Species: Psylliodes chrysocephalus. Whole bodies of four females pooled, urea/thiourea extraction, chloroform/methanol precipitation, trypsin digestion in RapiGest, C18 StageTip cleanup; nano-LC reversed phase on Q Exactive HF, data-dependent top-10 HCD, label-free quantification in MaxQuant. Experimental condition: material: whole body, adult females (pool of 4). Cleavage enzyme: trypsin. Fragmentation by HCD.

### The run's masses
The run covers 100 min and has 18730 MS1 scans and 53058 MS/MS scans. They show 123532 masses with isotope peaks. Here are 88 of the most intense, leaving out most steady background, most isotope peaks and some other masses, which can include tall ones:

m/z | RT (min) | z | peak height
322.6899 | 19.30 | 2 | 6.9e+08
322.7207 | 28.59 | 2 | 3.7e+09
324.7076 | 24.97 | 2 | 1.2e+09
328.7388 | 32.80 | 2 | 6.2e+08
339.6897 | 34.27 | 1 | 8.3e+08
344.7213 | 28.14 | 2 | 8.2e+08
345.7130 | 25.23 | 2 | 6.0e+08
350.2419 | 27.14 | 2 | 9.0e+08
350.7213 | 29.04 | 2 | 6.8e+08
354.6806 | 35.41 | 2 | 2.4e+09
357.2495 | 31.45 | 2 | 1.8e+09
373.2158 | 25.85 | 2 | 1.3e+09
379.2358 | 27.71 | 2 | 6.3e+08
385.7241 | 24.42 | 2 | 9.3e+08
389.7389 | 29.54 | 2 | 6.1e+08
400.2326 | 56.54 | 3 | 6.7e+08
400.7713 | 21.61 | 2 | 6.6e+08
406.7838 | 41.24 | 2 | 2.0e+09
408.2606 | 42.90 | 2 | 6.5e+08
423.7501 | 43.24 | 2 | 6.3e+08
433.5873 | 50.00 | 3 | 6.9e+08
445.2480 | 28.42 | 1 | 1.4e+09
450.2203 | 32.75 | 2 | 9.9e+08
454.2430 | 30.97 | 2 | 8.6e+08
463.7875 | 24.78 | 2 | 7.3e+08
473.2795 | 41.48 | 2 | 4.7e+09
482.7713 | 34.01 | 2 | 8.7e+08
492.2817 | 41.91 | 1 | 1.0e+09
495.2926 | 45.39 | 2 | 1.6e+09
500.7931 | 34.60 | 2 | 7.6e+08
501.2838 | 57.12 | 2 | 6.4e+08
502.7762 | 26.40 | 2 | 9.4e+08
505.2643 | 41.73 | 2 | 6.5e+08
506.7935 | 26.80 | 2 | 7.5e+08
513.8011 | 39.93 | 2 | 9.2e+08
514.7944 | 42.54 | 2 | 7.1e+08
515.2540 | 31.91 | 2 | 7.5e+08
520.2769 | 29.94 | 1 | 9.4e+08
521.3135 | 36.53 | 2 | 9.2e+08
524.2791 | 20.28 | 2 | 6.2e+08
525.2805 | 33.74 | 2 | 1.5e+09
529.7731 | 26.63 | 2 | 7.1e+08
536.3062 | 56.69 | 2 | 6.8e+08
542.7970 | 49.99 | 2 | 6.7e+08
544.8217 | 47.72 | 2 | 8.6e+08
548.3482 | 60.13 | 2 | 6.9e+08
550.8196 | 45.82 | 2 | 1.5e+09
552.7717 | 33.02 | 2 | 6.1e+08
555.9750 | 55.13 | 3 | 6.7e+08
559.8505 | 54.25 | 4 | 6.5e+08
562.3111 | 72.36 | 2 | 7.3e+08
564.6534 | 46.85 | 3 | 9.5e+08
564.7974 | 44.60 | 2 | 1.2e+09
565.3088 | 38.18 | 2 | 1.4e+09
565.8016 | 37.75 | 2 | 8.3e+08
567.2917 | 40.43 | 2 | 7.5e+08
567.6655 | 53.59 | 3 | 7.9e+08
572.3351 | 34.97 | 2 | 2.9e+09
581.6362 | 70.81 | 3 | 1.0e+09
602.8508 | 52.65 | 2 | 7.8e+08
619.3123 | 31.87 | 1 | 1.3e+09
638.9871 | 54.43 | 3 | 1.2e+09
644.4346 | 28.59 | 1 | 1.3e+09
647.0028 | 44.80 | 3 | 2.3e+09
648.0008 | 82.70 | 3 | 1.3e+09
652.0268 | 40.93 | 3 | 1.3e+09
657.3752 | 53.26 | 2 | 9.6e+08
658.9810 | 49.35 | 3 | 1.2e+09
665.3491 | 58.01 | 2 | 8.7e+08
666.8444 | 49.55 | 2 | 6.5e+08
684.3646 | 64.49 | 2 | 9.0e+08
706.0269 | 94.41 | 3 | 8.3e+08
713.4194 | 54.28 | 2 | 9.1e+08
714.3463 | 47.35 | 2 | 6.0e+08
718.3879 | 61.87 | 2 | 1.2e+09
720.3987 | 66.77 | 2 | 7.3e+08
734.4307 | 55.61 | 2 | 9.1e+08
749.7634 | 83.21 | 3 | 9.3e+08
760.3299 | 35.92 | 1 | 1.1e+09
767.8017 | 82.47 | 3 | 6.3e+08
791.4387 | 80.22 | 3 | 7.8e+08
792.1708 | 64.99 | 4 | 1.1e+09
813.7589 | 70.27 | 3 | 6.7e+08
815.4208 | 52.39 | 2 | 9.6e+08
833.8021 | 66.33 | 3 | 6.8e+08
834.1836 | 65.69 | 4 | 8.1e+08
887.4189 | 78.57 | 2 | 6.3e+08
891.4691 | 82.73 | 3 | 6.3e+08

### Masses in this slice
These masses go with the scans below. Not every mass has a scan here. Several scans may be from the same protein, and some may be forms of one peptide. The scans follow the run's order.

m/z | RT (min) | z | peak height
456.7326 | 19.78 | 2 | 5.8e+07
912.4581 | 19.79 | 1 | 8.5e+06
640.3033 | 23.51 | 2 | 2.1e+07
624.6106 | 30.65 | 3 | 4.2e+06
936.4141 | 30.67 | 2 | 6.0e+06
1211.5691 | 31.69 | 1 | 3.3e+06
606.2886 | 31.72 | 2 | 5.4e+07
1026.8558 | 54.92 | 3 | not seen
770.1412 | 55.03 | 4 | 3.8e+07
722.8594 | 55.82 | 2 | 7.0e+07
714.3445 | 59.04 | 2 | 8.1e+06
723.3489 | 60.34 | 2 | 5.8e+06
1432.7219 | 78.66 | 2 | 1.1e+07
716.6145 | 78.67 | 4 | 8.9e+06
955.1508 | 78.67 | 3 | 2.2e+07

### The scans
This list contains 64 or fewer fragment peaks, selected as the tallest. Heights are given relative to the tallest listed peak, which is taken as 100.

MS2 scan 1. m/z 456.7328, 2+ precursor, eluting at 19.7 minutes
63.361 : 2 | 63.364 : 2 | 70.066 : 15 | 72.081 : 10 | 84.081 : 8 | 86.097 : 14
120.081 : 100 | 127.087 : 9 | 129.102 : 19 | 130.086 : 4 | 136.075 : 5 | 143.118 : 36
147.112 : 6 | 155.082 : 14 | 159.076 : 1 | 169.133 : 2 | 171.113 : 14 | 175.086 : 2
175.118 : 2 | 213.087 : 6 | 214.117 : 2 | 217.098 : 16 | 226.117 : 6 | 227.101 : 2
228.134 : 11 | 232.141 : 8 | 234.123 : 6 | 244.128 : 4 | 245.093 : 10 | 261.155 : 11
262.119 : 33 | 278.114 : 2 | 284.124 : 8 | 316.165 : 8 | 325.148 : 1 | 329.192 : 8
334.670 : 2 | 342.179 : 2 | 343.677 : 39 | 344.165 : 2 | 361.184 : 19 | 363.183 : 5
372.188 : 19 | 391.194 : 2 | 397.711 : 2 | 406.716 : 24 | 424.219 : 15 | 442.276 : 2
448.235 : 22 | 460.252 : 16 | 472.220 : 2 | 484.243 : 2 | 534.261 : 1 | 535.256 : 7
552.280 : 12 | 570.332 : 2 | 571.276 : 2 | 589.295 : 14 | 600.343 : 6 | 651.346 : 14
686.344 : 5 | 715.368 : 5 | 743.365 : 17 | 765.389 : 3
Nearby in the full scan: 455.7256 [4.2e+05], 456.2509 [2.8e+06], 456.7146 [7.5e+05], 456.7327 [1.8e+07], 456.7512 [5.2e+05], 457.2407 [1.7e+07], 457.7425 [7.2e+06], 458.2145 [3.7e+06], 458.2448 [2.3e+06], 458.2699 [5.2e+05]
Putative peptide: FNVQYNK
ID confidence: 99%
Source protein: Glycoside hydrolase family protein 48 (PSYICH_LOCUS14187, A0A9P0DCZ3)
Peak annotations:
63.361 : 2 (?) | 63.364 : 2 (?) | 70.066 : 15 (?) | 72.081 : 10 (imm V) | 84.081 : 8 (imm K-17) | 86.097 : 14 (?)
120.081 : 100 (imm F) | 127.087 : 9 (?) | 129.102 : 19 (y1-18) | 130.086 : 4 (y1-17) | 136.075 : 5 (imm Y) | 143.118 : 36 (?)
147.112 : 6 (y1) | 155.082 : 14 (?) | 159.076 : 1 (?) | 169.133 : 2 (?) | 171.113 : 14 (?) | 175.086 : 2 (?)
175.118 : 2 (?) | 213.087 : 6 (?) | 214.117 : 2 (?) | 217.098 : 16 (?) | 226.117 : 6 (?) | 227.101 : 2 (?)
228.134 : 11 (?) | 232.141 : 8 (?) | 234.123 : 6 (a2) | 244.128 : 4 (y2-17) | 245.093 : 10 (b2-17) | 261.155 : 11 (y2)
262.119 : 33 (b2) | 278.114 : 2 (?) | 284.124 : 8 (?) | 316.165 : 8 (?) | 325.148 : 1 (?) | 329.192 : 8 (?)
334.670 : 2 (?) | 342.179 : 2 (int NVQ) | 343.677 : 39 (?) | 344.165 : 2 (?) | 361.184 : 19 (b3) | 363.183 : 5 (?)
372.188 : 19 (?) | 391.194 : 2 (?) | 397.711 : 2 (?) | 406.716 : 24 (?) | 424.219 : 15 (y3) | 442.276 : 2 (?)
448.235 : 22 (?) | 460.252 : 16 (?) | 472.220 : 2 (b4-17) | 484.243 : 2 (?) | 534.261 : 1 (?) | 535.256 : 7 (y4-17)
552.280 : 12 (y4) | 570.332 : 2 (?) | 571.276 : 2 (?) | 589.295 : 14 (?) | 600.343 : 6 (?) | 651.346 : 14 (y5)
686.344 : 5 (?) | 715.368 : 5 (?) | 743.365 : 17 (?) | 765.389 : 3 (y6)

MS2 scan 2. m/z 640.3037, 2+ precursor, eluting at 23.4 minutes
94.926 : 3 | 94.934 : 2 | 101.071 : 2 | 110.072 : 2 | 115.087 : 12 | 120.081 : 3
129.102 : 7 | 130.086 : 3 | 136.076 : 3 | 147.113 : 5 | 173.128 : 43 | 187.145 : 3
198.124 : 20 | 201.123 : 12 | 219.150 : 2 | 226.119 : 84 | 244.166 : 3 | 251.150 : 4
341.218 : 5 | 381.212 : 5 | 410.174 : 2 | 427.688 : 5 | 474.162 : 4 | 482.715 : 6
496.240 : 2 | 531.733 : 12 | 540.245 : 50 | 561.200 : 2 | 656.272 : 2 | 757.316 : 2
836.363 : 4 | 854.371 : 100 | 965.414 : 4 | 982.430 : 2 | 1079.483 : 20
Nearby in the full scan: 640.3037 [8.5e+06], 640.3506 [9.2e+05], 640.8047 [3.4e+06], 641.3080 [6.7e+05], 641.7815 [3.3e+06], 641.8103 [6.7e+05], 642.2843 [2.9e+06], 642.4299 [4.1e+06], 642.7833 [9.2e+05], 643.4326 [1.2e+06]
Putative peptide: TVPQPTC(+57.02)DSFK
ID confidence: 99%
Source protein: Glycoside hydrolase family protein 48 (PSYICH_LOCUS14187, A0A9P0DCZ3)
Peak annotations:
94.926 : 3 (?) | 94.934 : 2 (?) | 101.071 : 2 (imm Q) | 110.072 : 2 (?) | 115.087 : 12 (?) | 120.081 : 3 (imm F)
129.102 : 7 (y1-18) | 130.086 : 3 (y1-17) | 136.076 : 3 (?) | 147.113 : 5 (y1) | 173.128 : 43 (a2) | 187.145 : 3 (?)
198.124 : 20 (int PQ-28) | 201.123 : 12 (b2) | 219.150 : 2 (?) | 226.119 : 84 (int PQ) | 244.166 : 3 (?) | 251.150 : 4 (?)
341.218 : 5 (?) | 381.212 : 5 (y3) | 410.174 : 2 (?) | 427.688 : 5 (y7(2+)) | 474.162 : 4 (int PTC(+57.02)D) | 482.715 : 6 (y8-18(2+))
496.240 : 2 (y4) | 531.733 : 12 (y9-17(2+)) | 540.245 : 50 (y9(2+)) | 561.200 : 2 (int PTC(+57.02)DS) | 656.272 : 2 (y5) | 757.316 : 2 (y6)
836.363 : 4 (y7-18) | 854.371 : 100 (y7) | 965.414 : 4 (?) | 982.430 : 2 (y8) | 1079.483 : 20 (y9)

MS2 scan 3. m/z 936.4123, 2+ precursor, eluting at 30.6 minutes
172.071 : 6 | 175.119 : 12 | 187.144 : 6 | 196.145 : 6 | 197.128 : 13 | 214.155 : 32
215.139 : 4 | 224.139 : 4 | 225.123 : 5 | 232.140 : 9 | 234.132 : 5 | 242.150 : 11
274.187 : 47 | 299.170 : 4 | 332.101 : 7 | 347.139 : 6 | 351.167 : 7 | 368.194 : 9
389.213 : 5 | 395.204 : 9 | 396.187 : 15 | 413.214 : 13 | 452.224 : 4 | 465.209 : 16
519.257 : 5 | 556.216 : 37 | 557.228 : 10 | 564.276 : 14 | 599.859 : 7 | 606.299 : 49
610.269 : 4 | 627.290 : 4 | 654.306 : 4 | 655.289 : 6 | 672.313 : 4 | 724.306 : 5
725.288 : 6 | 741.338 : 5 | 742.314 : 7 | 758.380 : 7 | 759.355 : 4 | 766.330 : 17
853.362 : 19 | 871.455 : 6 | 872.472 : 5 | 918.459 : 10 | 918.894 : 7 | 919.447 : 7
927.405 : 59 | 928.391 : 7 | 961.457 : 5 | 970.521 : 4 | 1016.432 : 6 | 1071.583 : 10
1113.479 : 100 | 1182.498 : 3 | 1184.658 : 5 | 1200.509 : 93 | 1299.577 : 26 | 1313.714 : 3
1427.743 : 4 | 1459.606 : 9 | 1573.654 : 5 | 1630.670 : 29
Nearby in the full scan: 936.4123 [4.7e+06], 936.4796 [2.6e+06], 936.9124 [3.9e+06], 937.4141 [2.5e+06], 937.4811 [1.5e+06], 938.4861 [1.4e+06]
Putative peptide: QIGNC(+57.02)VSPYSC(+57.02)PGGYGR
ID confidence: 99%
Source protein: Glycoside hydrolase family protein 48 (PSYICH_LOCUS14187, A0A9P0DCZ3)
Peak annotations:
172.071 : 6 (int GN) | 175.119 : 12 (y1) | 187.144 : 6 (?) | 196.145 : 6 (?) | 197.128 : 13 (?) | 214.155 : 32 (a2)
215.139 : 4 (?) | 224.139 : 4 (b2-18) | 225.123 : 5 (b2-17) | 232.140 : 9 (y2) | 234.132 : 5 (?) | 242.150 : 11 (b2)
274.187 : 47 (?) | 299.170 : 4 (b3) | 332.101 : 7 (int GNC(+57.02)) | 347.139 : 6 (int C(+57.02)VS) | 351.167 : 7 (?) | 368.194 : 9 (?)
389.213 : 5 (?) | 395.204 : 9 (y3) | 396.187 : 15 (b4-17) | 413.214 : 13 (b4) | 452.224 : 4 (y4) | 465.209 : 16 (?)
519.257 : 5 (?) | 556.216 : 37 (b5-17) | 557.228 : 10 (?) | 564.276 : 14 (?) | 599.859 : 7 (?) | 606.299 : 49 (y6)
610.269 : 4 (?) | 627.290 : 4 (?) | 654.306 : 4 (b6-18) | 655.289 : 6 (b6-17) | 672.313 : 4 (b6) | 724.306 : 5 (?)
725.288 : 6 (?) | 741.338 : 5 (b7-18) | 742.314 : 7 (b7-17) | 758.380 : 7 (?) | 759.355 : 4 (?) | 766.330 : 17 (y7)
853.362 : 19 (y8) | 871.455 : 6 (?) | 872.472 : 5 (?) | 918.459 : 10 (?) | 918.894 : 7 (?) | 919.447 : 7 (?)
927.405 : 59 (prec-18(2+)) | 928.391 : 7 (?) | 961.457 : 5 (?) | 970.521 : 4 (?) | 1016.432 : 6 (y9) | 1071.583 : 10 (?)
1113.479 : 100 (y10) | 1182.498 : 3 (y11-18) | 1184.658 : 5 (?) | 1200.509 : 93 (y11) | 1299.577 : 26 (y12) | 1313.714 : 3 (?)
1427.743 : 4 (?) | 1459.606 : 9 (y13) | 1573.654 : 5 (y14) | 1630.670 : 29 (y15)

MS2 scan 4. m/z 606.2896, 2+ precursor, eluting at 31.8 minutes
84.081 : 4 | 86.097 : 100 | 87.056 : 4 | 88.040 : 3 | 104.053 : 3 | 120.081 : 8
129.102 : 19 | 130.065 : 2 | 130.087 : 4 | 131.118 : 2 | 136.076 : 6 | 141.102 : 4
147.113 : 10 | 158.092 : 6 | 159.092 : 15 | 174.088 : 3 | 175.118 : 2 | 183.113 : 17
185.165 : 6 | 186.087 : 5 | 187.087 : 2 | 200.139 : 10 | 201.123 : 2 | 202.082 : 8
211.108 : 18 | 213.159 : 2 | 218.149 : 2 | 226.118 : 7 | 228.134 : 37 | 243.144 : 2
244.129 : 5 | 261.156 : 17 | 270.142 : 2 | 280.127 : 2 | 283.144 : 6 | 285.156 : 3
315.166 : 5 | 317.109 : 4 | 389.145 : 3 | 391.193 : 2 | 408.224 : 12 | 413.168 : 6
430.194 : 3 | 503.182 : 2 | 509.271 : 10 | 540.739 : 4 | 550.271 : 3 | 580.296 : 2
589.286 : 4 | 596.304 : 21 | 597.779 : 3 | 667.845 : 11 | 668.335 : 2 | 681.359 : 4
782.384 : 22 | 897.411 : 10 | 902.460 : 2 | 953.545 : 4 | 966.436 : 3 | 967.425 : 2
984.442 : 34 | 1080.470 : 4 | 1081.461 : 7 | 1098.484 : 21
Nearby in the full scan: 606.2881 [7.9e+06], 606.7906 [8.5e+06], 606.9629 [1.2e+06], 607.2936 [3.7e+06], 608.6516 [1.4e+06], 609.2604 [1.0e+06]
Putative peptide: INSDWSTFNK
ID confidence: 99%
Source protein: Glycoside hydrolase family protein 48 (PSYICH_LOCUS14187, A0A9P0DCZ3)
Peak annotations:
84.081 : 4 (imm K-17) | 86.097 : 100 (imm L/I) | 87.056 : 4 (imm N) | 88.040 : 3 (imm D) | 104.053 : 3 (?) | 120.081 : 8 (imm F)
129.102 : 19 (y1-18) | 130.065 : 2 (?) | 130.087 : 4 (y1-17) | 131.118 : 2 (?) | 136.076 : 6 (?) | 141.102 : 4 (?)
147.113 : 10 (y1) | 158.092 : 6 (?) | 159.092 : 15 (imm W) | 174.088 : 3 (int NS-28) | 175.118 : 2 (?) | 183.113 : 17 (?)
185.165 : 6 (?) | 186.087 : 5 (?) | 187.087 : 2 (?) | 200.139 : 10 (a2) | 201.123 : 2 (?) | 202.082 : 8 (int NS)
211.108 : 18 (b2-17) | 213.159 : 2 (?) | 218.149 : 2 (?) | 226.118 : 7 (?) | 228.134 : 37 (b2) | 243.144 : 2 (y2-18)
244.129 : 5 (y2-17) | 261.156 : 17 (y2) | 270.142 : 2 (?) | 280.127 : 2 (?) | 283.144 : 6 (?) | 285.156 : 3 (?)
315.166 : 5 (b3) | 317.109 : 4 (int NSD) | 389.145 : 3 (int SDW) | 391.193 : 2 (y3-17) | 408.224 : 12 (y3) | 413.168 : 6 (b4-17)
430.194 : 3 (b4) | 503.182 : 2 (?) | 509.271 : 10 (y4) | 540.739 : 4 (y9-18(2+)) | 550.271 : 3 (?) | 580.296 : 2 (?)
589.286 : 4 (?) | 596.304 : 21 (y5) | 597.779 : 3 (prec-17(2+)) | 667.845 : 11 (?) | 668.335 : 2 (?) | 681.359 : 4 (?)
782.384 : 22 (y6) | 897.411 : 10 (y7) | 902.460 : 2 (?) | 953.545 : 4 (?) | 966.436 : 3 (y8-18) | 967.425 : 2 (?)
984.442 : 34 (y8) | 1080.470 : 4 (y9-18) | 1081.461 : 7 (y9-17) | 1098.484 : 21 (y9)

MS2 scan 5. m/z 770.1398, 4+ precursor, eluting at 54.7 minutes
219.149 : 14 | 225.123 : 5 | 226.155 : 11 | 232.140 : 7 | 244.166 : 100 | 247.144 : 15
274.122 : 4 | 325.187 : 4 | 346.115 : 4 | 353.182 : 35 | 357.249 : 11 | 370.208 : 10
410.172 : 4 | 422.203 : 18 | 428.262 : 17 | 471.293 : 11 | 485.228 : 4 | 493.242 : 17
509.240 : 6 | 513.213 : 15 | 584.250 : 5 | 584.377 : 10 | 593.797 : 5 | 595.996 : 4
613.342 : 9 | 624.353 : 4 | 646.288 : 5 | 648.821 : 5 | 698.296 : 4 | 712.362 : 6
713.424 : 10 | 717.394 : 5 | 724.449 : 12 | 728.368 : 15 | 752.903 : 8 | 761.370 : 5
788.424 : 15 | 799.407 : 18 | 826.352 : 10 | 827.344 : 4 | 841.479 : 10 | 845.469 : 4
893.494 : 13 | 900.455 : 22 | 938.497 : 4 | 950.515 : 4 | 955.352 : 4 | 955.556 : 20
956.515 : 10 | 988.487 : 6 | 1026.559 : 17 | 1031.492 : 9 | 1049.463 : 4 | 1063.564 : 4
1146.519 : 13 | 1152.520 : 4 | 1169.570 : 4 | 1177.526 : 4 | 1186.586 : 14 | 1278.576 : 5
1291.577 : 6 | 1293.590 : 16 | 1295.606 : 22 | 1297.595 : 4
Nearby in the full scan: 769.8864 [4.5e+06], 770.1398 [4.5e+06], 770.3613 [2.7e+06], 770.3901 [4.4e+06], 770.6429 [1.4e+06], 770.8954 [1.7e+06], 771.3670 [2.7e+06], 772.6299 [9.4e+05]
Putative peptide: IGDSTAHFGYQNPLAAWALSHDPNLKPR selected as M+1
ID confidence: 90%
Source protein: Glycoside hydrolase family protein 48 (PSYICH_LOCUS14187, A0A9P0DCZ3)
Peak annotations:
219.149 : 14 (?) | 225.123 : 5 (?) | 226.155 : 11 (?) | 232.140 : 7 (?) | 244.166 : 100 (?) | 247.144 : 15 (?)
274.122 : 4 (?) | 325.187 : 4 (?) | 346.115 : 4 (?) | 353.182 : 35 (?) | 357.249 : 11 (?) | 370.208 : 10 (?)
410.172 : 4 (?) | 422.203 : 18 (?) | 428.262 : 17 (?) | 471.293 : 11 (?) | 485.228 : 4 (?) | 493.242 : 17 (?)
509.240 : 6 (?) | 513.213 : 15 (?) | 584.250 : 5 (?) | 584.377 : 10 (?) | 593.797 : 5 (?) | 595.996 : 4 (y16(3+))
613.342 : 9 (?) | 624.353 : 4 (y11(2+)) | 646.288 : 5 (b12(2+)) | 648.821 : 5 (?) | 698.296 : 4 (?) | 712.362 : 6 (?)
713.424 : 10 (?) | 717.394 : 5 (y12(2+)) | 724.449 : 12 (y6) | 728.368 : 15 (?) | 752.903 : 8 (y13(2+)) | 761.370 : 5 (?)
788.424 : 15 (y14(2+)) | 799.407 : 18 (?) | 826.352 : 10 (?) | 827.344 : 4 (?) | 841.479 : 10 (?) | 845.469 : 4 (?)
893.494 : 13 (y16(2+)) | 900.455 : 22 (?) | 938.497 : 4 (?) | 950.515 : 4 (y17(2+)) | 955.352 : 4 (?) | 955.556 : 20 (?)
956.515 : 10 (?) | 988.487 : 6 (y27(3+)) | 1026.559 : 17 (?) | 1031.492 : 9 (?) | 1049.463 : 4 (b10) | 1063.564 : 4 (y9)
1146.519 : 13 (?) | 1152.520 : 4 (?) | 1169.570 : 4 (?) | 1177.526 : 4 (b11) | 1186.586 : 14 (?) | 1278.576 : 5 (?)
1291.577 : 6 (b12) | 1293.590 : 16 (?) | 1295.606 : 22 (?) | 1297.595 : 4 (?)

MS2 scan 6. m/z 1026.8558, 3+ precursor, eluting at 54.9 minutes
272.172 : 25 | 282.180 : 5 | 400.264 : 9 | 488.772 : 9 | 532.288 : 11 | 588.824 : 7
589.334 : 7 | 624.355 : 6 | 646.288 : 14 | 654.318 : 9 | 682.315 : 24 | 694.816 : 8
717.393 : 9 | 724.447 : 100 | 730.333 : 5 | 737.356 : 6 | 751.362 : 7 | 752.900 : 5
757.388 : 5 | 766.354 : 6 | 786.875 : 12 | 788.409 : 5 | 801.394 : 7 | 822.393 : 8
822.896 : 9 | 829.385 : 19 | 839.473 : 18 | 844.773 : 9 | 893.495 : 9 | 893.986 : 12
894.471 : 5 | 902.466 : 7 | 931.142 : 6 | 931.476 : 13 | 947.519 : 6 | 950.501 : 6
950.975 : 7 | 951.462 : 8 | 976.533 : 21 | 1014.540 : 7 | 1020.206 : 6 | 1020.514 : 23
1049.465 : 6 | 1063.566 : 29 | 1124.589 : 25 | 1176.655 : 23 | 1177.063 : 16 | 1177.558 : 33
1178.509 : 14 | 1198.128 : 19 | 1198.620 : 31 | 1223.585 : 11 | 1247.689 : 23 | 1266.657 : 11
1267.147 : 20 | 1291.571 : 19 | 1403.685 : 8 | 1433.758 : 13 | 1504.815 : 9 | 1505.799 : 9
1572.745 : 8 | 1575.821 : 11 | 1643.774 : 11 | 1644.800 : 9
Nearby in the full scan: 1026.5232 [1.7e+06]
Putative peptide: IGDSTAHFGYQNPLAAWALSHDPNLKPR selected as M+2
ID confidence: 99%
Source protein: Glycoside hydrolase family protein 48 (PSYICH_LOCUS14187, A0A9P0DCZ3)
Peak annotations:
272.172 : 25 (y2) | 282.180 : 5 (int PLA) | 400.264 : 9 (y3) | 488.772 : 9 (y8(2+)) | 532.288 : 11 (y9(2+)) | 588.824 : 7 (y10(2+))
589.334 : 7 (?) | 624.355 : 6 (y11(2+)) | 646.288 : 14 (b12(2+)) | 654.318 : 9 (a7) | 682.315 : 24 (b7) | 694.816 : 8 (b13(2+))
717.393 : 9 (y12(2+)) | 724.447 : 100 (y6) | 730.333 : 5 (?) | 737.356 : 6 (?) | 751.362 : 7 (b14(2+)) | 752.900 : 5 (y13(2+))
757.388 : 5 (?) | 766.354 : 6 (?) | 786.875 : 12 (b15(2+)) | 788.409 : 5 (y14(2+)) | 801.394 : 7 (a8) | 822.393 : 8 (b16(2+))
822.896 : 9 (b16(2+) M+1) | 829.385 : 19 (b8) | 839.473 : 18 (y7) | 844.773 : 9 (?) | 893.495 : 9 (y16(2+)) | 893.986 : 12 (?)
894.471 : 5 (?) | 902.466 : 7 (?) | 931.142 : 6 (y25(3+)) | 931.476 : 13 (y25(3+) M+1) | 947.519 : 6 (?) | 950.501 : 6 (y17(2+))
950.975 : 7 (?) | 951.462 : 8 (?) | 976.533 : 21 (y8) | 1014.540 : 7 (y18(2+)) | 1020.206 : 6 (?) | 1020.514 : 23 (prec-17(3+))
1049.465 : 6 (b10) | 1063.566 : 29 (y9) | 1124.589 : 25 (y20(2+)) | 1176.655 : 23 (y10) | 1177.063 : 16 (b22(2+)) | 1177.558 : 33 (b22(2+) M+1)
1178.509 : 14 (?) | 1198.128 : 19 (y21(2+)) | 1198.620 : 31 (y21(2+) M+1) | 1223.585 : 11 (?) | 1247.689 : 23 (y11) | 1266.657 : 11 (y22(2+))
1267.147 : 20 (?) | 1291.571 : 19 (b12) | 1403.685 : 8 (?) | 1433.758 : 13 (y12) | 1504.815 : 9 (y13) | 1505.799 : 9 (?)
1572.745 : 8 (b15) | 1575.821 : 11 (y14) | 1643.774 : 11 (b16) | 1644.800 : 9 (?)

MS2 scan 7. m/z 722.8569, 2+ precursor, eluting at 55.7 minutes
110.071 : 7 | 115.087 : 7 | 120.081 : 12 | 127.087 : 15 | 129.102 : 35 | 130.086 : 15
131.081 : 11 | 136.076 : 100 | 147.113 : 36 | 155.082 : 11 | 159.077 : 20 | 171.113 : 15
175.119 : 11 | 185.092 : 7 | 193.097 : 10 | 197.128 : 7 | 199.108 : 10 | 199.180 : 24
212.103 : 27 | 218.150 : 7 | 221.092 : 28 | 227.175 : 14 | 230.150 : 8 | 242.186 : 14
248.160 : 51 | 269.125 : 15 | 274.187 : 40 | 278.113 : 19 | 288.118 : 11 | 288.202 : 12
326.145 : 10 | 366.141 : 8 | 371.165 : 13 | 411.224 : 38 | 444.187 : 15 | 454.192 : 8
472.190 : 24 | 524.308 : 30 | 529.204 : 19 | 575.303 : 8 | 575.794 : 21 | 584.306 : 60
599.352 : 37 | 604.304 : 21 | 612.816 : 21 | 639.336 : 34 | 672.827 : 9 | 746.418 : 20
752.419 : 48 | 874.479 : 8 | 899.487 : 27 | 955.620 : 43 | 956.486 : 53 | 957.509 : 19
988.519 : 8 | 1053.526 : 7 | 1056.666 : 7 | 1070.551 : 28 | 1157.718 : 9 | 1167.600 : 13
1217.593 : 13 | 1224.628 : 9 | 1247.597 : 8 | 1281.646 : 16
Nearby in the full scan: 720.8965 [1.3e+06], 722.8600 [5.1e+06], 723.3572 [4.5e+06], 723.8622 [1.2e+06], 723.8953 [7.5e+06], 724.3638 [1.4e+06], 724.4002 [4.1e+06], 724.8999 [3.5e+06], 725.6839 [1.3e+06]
Putative peptide: YGGPNGFLDLYTK
ID confidence: 99%
Source protein: Glycoside hydrolase family protein 48 (PSYICH_LOCUS14187, A0A9P0DCZ3)
Peak annotations:
110.071 : 7 (?) | 115.087 : 7 (?) | 120.081 : 12 (imm F) | 127.087 : 15 (int GP-28) | 129.102 : 35 (y1-18) | 130.086 : 15 (y1-17)
131.081 : 11 (?) | 136.076 : 100 (imm Y) | 147.113 : 36 (y1) | 155.082 : 11 (int GP) | 159.077 : 20 (?) | 171.113 : 15 (?)
175.119 : 11 (?) | 185.092 : 7 (?) | 193.097 : 10 (a2) | 197.128 : 7 (?) | 199.108 : 10 (?) | 199.180 : 24 (?)
212.103 : 27 (int PN) | 218.150 : 7 (?) | 221.092 : 28 (b2) | 227.175 : 14 (?) | 230.150 : 8 (y2-18) | 242.186 : 14 (?)
248.160 : 51 (y2) | 269.125 : 15 (int GPN) | 274.187 : 40 (?) | 278.113 : 19 (b3) | 288.118 : 11 (?) | 288.202 : 12 (?)
326.145 : 10 (int GGPN) | 366.141 : 8 (?) | 371.165 : 13 (?) | 411.224 : 38 (y3) | 444.187 : 15 (?) | 454.192 : 8 (?)
472.190 : 24 (?) | 524.308 : 30 (y4) | 529.204 : 19 (b6-17) | 575.303 : 8 (y10-18(2+)) | 575.794 : 21 (y10-17(2+)) | 584.306 : 60 (y10(2+))
599.352 : 37 (?) | 604.304 : 21 (y11-17(2+)) | 612.816 : 21 (y11(2+)) | 639.336 : 34 (y5) | 672.827 : 9 (?) | 746.418 : 20 (?)
752.419 : 48 (y6) | 874.479 : 8 (?) | 899.487 : 27 (y7) | 955.620 : 43 (?) | 956.486 : 53 (?) | 957.509 : 19 (?)
988.519 : 8 (?) | 1053.526 : 7 (y9-17) | 1056.666 : 7 (?) | 1070.551 : 28 (y9) | 1157.718 : 9 (?) | 1167.600 : 13 (y10)
1217.593 : 13 (?) | 1224.628 : 9 (y11) | 1247.597 : 8 (?) | 1281.646 : 16 (y12)
Likely interfering peptide: LLNDNQFPLDVR/2 at m/z 722.38, with 175.119 -> y1, 227.175 -> b2, 274.187 -> y2, 599.352 -> y5, 746.418 -> y6, 874.479 -> y7, 988.519 -> y8, 1217.593 -> y10

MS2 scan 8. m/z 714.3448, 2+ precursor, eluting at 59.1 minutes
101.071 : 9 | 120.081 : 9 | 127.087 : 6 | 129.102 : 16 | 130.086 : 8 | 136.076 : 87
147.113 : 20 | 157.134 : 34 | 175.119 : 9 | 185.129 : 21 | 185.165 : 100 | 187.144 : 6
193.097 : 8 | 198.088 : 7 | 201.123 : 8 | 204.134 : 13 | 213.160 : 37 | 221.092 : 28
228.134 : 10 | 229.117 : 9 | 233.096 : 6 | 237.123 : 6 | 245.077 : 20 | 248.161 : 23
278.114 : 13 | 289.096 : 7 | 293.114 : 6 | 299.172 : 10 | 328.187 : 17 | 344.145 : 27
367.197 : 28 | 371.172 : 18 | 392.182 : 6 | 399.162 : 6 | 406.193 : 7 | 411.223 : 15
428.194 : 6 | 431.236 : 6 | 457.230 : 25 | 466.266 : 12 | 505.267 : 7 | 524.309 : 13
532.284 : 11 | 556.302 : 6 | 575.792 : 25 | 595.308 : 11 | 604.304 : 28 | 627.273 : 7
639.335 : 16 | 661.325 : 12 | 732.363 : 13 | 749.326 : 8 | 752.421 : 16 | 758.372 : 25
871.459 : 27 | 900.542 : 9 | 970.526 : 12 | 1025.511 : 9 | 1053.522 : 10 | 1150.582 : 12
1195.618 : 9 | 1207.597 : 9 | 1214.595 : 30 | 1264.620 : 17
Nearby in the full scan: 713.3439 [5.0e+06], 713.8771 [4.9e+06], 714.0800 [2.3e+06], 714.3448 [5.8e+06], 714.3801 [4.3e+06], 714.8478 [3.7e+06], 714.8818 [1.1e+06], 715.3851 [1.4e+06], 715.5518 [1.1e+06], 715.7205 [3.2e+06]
Compared with scan 7, this peptide measures about 17.02 Da lighter. Shared peaks include that scan's b2, b3, y1, y2, y3, y4, y5 and y6. Moved by the same mass, divided by the ion's charge: scan 7's y9 to 1053.522, y10 to 1150.582, y10(2+) to 575.792, y11 to 1207.597, y11(2+) to 604.304.
Putative peptide: YGGPN(-17.03)GFLDLYTK
ID confidence: 70%
Source protein: Glycoside hydrolase family protein 48 (PSYICH_LOCUS14187, A0A9P0DCZ3), if the peptide is right
Peak annotations:
101.071 : 9 (?) | 120.081 : 9 (imm F) | 127.087 : 6 (?) | 129.102 : 16 (y1-18) | 130.086 : 8 (y1-17) | 136.076 : 87 (imm Y)
147.113 : 20 (y1) | 157.134 : 34 (?) | 175.119 : 9 (?) | 185.129 : 21 (?) | 185.165 : 100 (?) | 187.144 : 6 (?)
193.097 : 8 (a2) | 198.088 : 7 (?) | 201.123 : 8 (?) | 204.134 : 13 (?) | 213.160 : 37 (?) | 221.092 : 28 (b2)
228.134 : 10 (?) | 229.117 : 9 (?) | 233.096 : 6 (?) | 237.123 : 6 (?) | 245.077 : 20 (?) | 248.161 : 23 (y2)
278.114 : 13 (b3) | 289.096 : 7 (?) | 293.114 : 6 (?) | 299.172 : 10 (?) | 328.187 : 17 (?) | 344.145 : 27 (?)
367.197 : 28 (?) | 371.172 : 18 (?) | 392.182 : 6 (int DLY) | 399.162 : 6 (?) | 406.193 : 7 (?) | 411.223 : 15 (y3)
428.194 : 6 (?) | 431.236 : 6 (?) | 457.230 : 25 (?) | 466.266 : 12 (?) | 505.267 : 7 (int LDLY) | 524.309 : 13 (y4)
532.284 : 11 (?) | 556.302 : 6 (?) | 575.792 : 25 (y10(2+)) | 595.308 : 11 (?) | 604.304 : 28 (y11(2+)) | 627.273 : 7 (int PN(-17.03)GFLD)
639.335 : 16 (y5) | 661.325 : 12 (?) | 732.363 : 13 (?) | 749.326 : 8 (?) | 752.421 : 16 (y6) | 758.372 : 25 (?)
871.459 : 27 (?) | 900.542 : 9 (?) | 970.526 : 12 (?) | 1025.511 : 9 (?) | 1053.522 : 10 (y9) | 1150.582 : 12 (y10)
1195.618 : 9 (?) | 1207.597 : 9 (y11) | 1214.595 : 30 (?) | 1264.620 : 17 (y12)

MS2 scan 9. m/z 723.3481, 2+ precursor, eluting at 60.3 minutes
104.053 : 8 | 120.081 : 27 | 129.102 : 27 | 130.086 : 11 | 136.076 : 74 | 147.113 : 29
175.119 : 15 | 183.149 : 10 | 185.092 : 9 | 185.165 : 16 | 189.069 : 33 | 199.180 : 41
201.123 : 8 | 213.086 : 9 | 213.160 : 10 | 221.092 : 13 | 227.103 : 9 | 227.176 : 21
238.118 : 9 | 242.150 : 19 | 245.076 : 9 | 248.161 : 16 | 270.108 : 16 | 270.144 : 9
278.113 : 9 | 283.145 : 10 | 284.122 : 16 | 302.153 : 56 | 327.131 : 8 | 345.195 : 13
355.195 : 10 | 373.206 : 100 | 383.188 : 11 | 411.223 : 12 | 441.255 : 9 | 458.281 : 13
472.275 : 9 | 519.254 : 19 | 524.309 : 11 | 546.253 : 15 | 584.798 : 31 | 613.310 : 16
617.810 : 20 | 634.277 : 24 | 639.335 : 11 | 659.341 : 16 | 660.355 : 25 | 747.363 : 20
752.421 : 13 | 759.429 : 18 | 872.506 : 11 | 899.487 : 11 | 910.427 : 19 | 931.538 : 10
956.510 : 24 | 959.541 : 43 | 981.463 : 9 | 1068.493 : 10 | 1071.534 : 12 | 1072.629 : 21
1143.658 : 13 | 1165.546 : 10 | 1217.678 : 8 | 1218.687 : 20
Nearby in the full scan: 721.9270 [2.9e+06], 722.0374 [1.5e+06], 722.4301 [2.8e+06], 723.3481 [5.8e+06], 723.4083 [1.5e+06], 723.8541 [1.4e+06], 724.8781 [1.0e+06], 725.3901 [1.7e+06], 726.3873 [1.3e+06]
Compared with scan 7, this peptide measures about 0.98 Da heavier. The peaks in common include that scan's b3, y1, y2, y3, y4, y5, y6 and y7. Shifted by that mass, divided by the ion's charge: scan 7's y9 to 1071.534, y10(2+) to 584.798, y11(2+) to 613.310.
Putative peptide: YGGPN(+0.98)GFLDLYTK
ID confidence: 99%
Source protein: Glycoside hydrolase family protein 48 (PSYICH_LOCUS14187, A0A9P0DCZ3)
Peak annotations:
104.053 : 8 (?) | 120.081 : 27 (imm F) | 129.102 : 27 (y1-18) | 130.086 : 11 (y1-17) | 136.076 : 74 (imm Y) | 147.113 : 29 (y1)
175.119 : 15 (?) | 183.149 : 10 (?) | 185.092 : 9 (?) | 185.165 : 16 (?) | 189.069 : 33 (?) | 199.180 : 41 (?)
201.123 : 8 (?) | 213.086 : 9 (?) | 213.160 : 10 (?) | 221.092 : 13 (b2) | 227.103 : 9 (?) | 227.176 : 21 (?)
238.118 : 9 (?) | 242.150 : 19 (?) | 245.076 : 9 (?) | 248.161 : 16 (y2) | 270.108 : 16 (int GPN(+0.98)) | 270.144 : 9 (?)
278.113 : 9 (b3) | 283.145 : 10 (?) | 284.122 : 16 (?) | 302.153 : 56 (?) | 327.131 : 8 (int GGPN(+0.98)) | 345.195 : 13 (?)
355.195 : 10 (?) | 373.206 : 100 (?) | 383.188 : 11 (?) | 411.223 : 12 (y3) | 441.255 : 9 (?) | 458.281 : 13 (?)
472.275 : 9 (?) | 519.254 : 19 (?) | 524.309 : 11 (y4) | 546.253 : 15 (?) | 584.798 : 31 (y10(2+)) | 613.310 : 16 (y11(2+))
617.810 : 20 (?) | 634.277 : 24 (?) | 639.335 : 11 (y5) | 659.341 : 16 (?) | 660.355 : 25 (?) | 747.363 : 20 (?)
752.421 : 13 (y6) | 759.429 : 18 (?) | 872.506 : 11 (?) | 899.487 : 11 (y7) | 910.427 : 19 (?) | 931.538 : 10 (?)
956.510 : 24 (y8) | 959.541 : 43 (?) | 981.463 : 9 (?) | 1068.493 : 10 (?) | 1071.534 : 12 (y9) | 1072.629 : 21 (?)
1143.658 : 13 (?) | 1165.546 : 10 (?) | 1217.678 : 8 (?) | 1218.687 : 20 (?)

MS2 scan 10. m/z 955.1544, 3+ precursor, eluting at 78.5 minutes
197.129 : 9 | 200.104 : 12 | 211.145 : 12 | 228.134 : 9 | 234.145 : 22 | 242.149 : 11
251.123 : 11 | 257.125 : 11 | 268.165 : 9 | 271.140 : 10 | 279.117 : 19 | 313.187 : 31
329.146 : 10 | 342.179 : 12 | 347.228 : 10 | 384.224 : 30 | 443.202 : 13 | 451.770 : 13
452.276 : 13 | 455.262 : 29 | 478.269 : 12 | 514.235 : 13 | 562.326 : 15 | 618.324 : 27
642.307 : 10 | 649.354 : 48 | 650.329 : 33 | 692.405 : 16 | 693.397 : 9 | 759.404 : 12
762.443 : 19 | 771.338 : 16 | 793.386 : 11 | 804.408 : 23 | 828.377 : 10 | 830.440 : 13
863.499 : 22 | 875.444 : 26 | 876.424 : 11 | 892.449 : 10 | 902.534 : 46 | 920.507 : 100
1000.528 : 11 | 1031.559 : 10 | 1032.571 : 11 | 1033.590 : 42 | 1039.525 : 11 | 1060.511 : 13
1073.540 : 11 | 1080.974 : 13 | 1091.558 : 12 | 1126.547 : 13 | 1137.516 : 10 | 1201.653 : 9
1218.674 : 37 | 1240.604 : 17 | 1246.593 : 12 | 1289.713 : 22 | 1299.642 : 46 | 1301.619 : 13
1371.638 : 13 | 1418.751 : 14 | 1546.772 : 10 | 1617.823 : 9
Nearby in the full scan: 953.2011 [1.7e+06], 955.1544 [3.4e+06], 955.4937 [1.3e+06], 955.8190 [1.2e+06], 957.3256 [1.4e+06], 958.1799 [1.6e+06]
Putative peptide: AIQAAYWAGQWAQEAGQLGTISNTLSK
ID confidence: 99%
Source protein: Glycoside hydrolase family protein 48 (PSYICH_LOCUS14187, A0A9P0DCZ3)
Peak annotations:
197.129 : 9 (?) | 200.104 : 12 (int QA) | 211.145 : 12 (?) | 228.134 : 9 (?) | 234.145 : 22 (y2) | 242.149 : 11 (int IQ)
251.123 : 11 (?) | 257.125 : 11 (int AGQ) | 268.165 : 9 (?) | 271.140 : 10 (int QAA) | 279.117 : 19 (?) | 313.187 : 31 (b3)
329.146 : 10 (int AQE) | 342.179 : 12 (?) | 347.228 : 10 (y3) | 384.224 : 30 (b4) | 443.202 : 13 (int WAGQ) | 451.770 : 13 (?)
452.276 : 13 (?) | 455.262 : 29 (b5) | 478.269 : 12 (?) | 514.235 : 13 (?) | 562.326 : 15 (y5) | 618.324 : 27 (b6)
642.307 : 10 (?) | 649.354 : 48 (y6) | 650.329 : 33 (?) | 692.405 : 16 (?) | 693.397 : 9 (?) | 759.404 : 12 (?)
762.443 : 19 (y7) | 771.338 : 16 (?) | 793.386 : 11 (?) | 804.408 : 23 (b7) | 828.377 : 10 (?) | 830.440 : 13 (?)
863.499 : 22 (?) | 875.444 : 26 (b8) | 876.424 : 11 (?) | 892.449 : 10 (?) | 902.534 : 46 (?) | 920.507 : 100 (y9)
1000.528 : 11 (?) | 1031.559 : 10 (?) | 1032.571 : 11 (?) | 1033.590 : 42 (y10) | 1039.525 : 11 (?) | 1060.511 : 13 (b10)
1073.540 : 11 (?) | 1080.974 : 13 (?) | 1091.558 : 12 (?) | 1126.547 : 13 (?) | 1137.516 : 10 (?) | 1201.653 : 9 (y12-17)
1218.674 : 37 (y12) | 1240.604 : 17 (y23(2+)) | 1246.593 : 12 (b11) | 1289.713 : 22 (y13) | 1299.642 : 46 (b12-18) | 1301.619 : 13 (?)
1371.638 : 13 (?) | 1418.751 : 14 (y14) | 1546.772 : 10 (?) | 1617.823 : 9 (y16)

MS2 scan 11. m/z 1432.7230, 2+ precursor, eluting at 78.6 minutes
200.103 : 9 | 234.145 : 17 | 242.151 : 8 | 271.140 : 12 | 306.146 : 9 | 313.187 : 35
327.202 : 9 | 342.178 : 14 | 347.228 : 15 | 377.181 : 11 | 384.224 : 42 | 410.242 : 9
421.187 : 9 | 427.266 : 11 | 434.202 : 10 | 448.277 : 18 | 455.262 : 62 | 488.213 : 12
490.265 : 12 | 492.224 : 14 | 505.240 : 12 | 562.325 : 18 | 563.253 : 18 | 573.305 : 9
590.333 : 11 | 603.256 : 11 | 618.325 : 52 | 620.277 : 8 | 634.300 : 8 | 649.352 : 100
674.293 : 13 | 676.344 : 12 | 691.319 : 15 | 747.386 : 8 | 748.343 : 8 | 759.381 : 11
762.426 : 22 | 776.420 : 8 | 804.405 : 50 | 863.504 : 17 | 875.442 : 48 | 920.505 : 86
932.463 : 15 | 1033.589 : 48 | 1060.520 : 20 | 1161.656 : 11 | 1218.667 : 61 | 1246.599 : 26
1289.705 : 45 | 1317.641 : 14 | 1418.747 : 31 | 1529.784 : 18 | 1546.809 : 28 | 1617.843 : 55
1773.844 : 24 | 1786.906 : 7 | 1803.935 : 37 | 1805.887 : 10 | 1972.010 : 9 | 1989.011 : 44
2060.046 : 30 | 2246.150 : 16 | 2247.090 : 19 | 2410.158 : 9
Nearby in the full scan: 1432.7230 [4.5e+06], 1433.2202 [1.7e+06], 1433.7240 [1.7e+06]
Putative peptide: AIQAAYWAGQWAQEAGQLGTISNTLSK selected as M+1
ID confidence: 99%
Source protein: Glycoside hydrolase family protein 48 (PSYICH_LOCUS14187, A0A9P0DCZ3)
Peak annotations:
200.103 : 9 (int QA) | 234.145 : 17 (y2) | 242.151 : 8 (int IQ) | 271.140 : 12 (int QAA) | 306.146 : 9 (int AAY) | 313.187 : 35 (b3)
327.202 : 9 (?) | 342.178 : 14 (?) | 347.228 : 15 (y3) | 377.181 : 11 (?) | 384.224 : 42 (b4) | 410.242 : 9 (?)
421.187 : 9 (int AYW) | 427.266 : 11 (a5) | 434.202 : 10 (int QAAY) | 448.277 : 18 (y4) | 455.262 : 62 (b5) | 488.213 : 12 (?)
490.265 : 12 (?) | 492.224 : 14 (int AAYW) | 505.240 : 12 (?) | 562.325 : 18 (y5) | 563.253 : 18 (?) | 573.305 : 9 (?)
590.333 : 11 (a6) | 603.256 : 11 (?) | 618.325 : 52 (b6) | 620.277 : 8 (?) | 634.300 : 8 (?) | 649.352 : 100 (y6)
674.293 : 13 (?) | 676.344 : 12 (?) | 691.319 : 15 (?) | 747.386 : 8 (?) | 748.343 : 8 (?) | 759.381 : 11 (?)
762.426 : 22 (?) | 776.420 : 8 (?) | 804.405 : 50 (b7) | 863.504 : 17 (?) | 875.442 : 48 (b8) | 920.505 : 86 (y9)
932.463 : 15 (b9) | 1033.589 : 48 (y10) | 1060.520 : 20 (b10) | 1161.656 : 11 (y11) | 1218.667 : 61 (y12) | 1246.599 : 26 (b11)
1289.705 : 45 (y13) | 1317.641 : 14 (b12) | 1418.747 : 31 (y14) | 1529.784 : 18 (y15-17) | 1546.809 : 28 (y15) | 1617.843 : 55 (y16)
1773.844 : 24 (?) | 1786.906 : 7 (y17-17) | 1803.935 : 37 (y17) | 1805.887 : 10 (?) | 1972.010 : 9 (?) | 1989.011 : 44 (y19)
2060.046 : 30 (y20) | 2246.150 : 16 (?) | 2247.090 : 19 (?) | 2410.158 : 9 (?)

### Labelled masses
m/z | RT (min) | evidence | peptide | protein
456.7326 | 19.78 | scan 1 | FNVQYNK | Glycoside hydrolase family protein 48 (A0A9P0DCZ3)
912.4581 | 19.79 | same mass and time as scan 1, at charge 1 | FNVQYNK | Glycoside hydrolase family protein 48 (A0A9P0DCZ3)
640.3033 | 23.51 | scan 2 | TVPQPTC(+57.02)DSFK | Glycoside hydrolase family protein 48 (A0A9P0DCZ3)
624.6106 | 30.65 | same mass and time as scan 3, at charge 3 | QIGNC(+57.02)VSPYSC(+57.02)PGGYGR | Glycoside hydrolase family protein 48 (A0A9P0DCZ3)
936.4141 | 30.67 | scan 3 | QIGNC(+57.02)VSPYSC(+57.02)PGGYGR | Glycoside hydrolase family protein 48 (A0A9P0DCZ3)
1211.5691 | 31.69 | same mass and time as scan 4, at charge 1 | INSDWSTFNK | Glycoside hydrolase family protein 48 (A0A9P0DCZ3)
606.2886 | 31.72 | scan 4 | INSDWSTFNK | Glycoside hydrolase family protein 48 (A0A9P0DCZ3)
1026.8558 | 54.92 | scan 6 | IGDSTAHFGYQNPLAAWALSHDPNLKPR selected as M+2 | Glycoside hydrolase family protein 48 (A0A9P0DCZ3)
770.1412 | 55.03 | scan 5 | IGDSTAHFGYQNPLAAWALSHDPNLKPR selected as M+1 | Glycoside hydrolase family protein 48 (A0A9P0DCZ3)
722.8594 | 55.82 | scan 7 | YGGPNGFLDLYTK | Glycoside hydrolase family protein 48 (A0A9P0DCZ3)
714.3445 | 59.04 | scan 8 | YGGPN(-17.03)GFLDLYTK (uncertain) | Glycoside hydrolase family protein 48 (A0A9P0DCZ3), if the peptide is right
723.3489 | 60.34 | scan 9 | YGGPN(+0.98)GFLDLYTK | Glycoside hydrolase family protein 48 (A0A9P0DCZ3)
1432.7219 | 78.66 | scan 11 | AIQAAYWAGQWAQEAGQLGTISNTLSK selected as M+1 | Glycoside hydrolase family protein 48 (A0A9P0DCZ3)
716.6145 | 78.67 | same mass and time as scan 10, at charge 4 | AIQAAYWAGQWAQEAGQLGTISNTLSK | Glycoside hydrolase family protein 48 (A0A9P0DCZ3)
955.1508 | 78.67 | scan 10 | AIQAAYWAGQWAQEAGQLGTISNTLSK | Glycoside hydrolase family protein 48 (A0A9P0DCZ3)

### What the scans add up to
- Scans 1, 2, 3, 4, 5, 6, 7, 9, 10 and 11: 7 peptides of Glycoside hydrolase family protein 48 (PSYICH_LOCUS14187, A0A9P0DCZ3). These scans cover residues 24-30, 79-88, 204-227, 247-273, 292-308 and 335-362 of its 639 residues. Scan 8 may belong here too.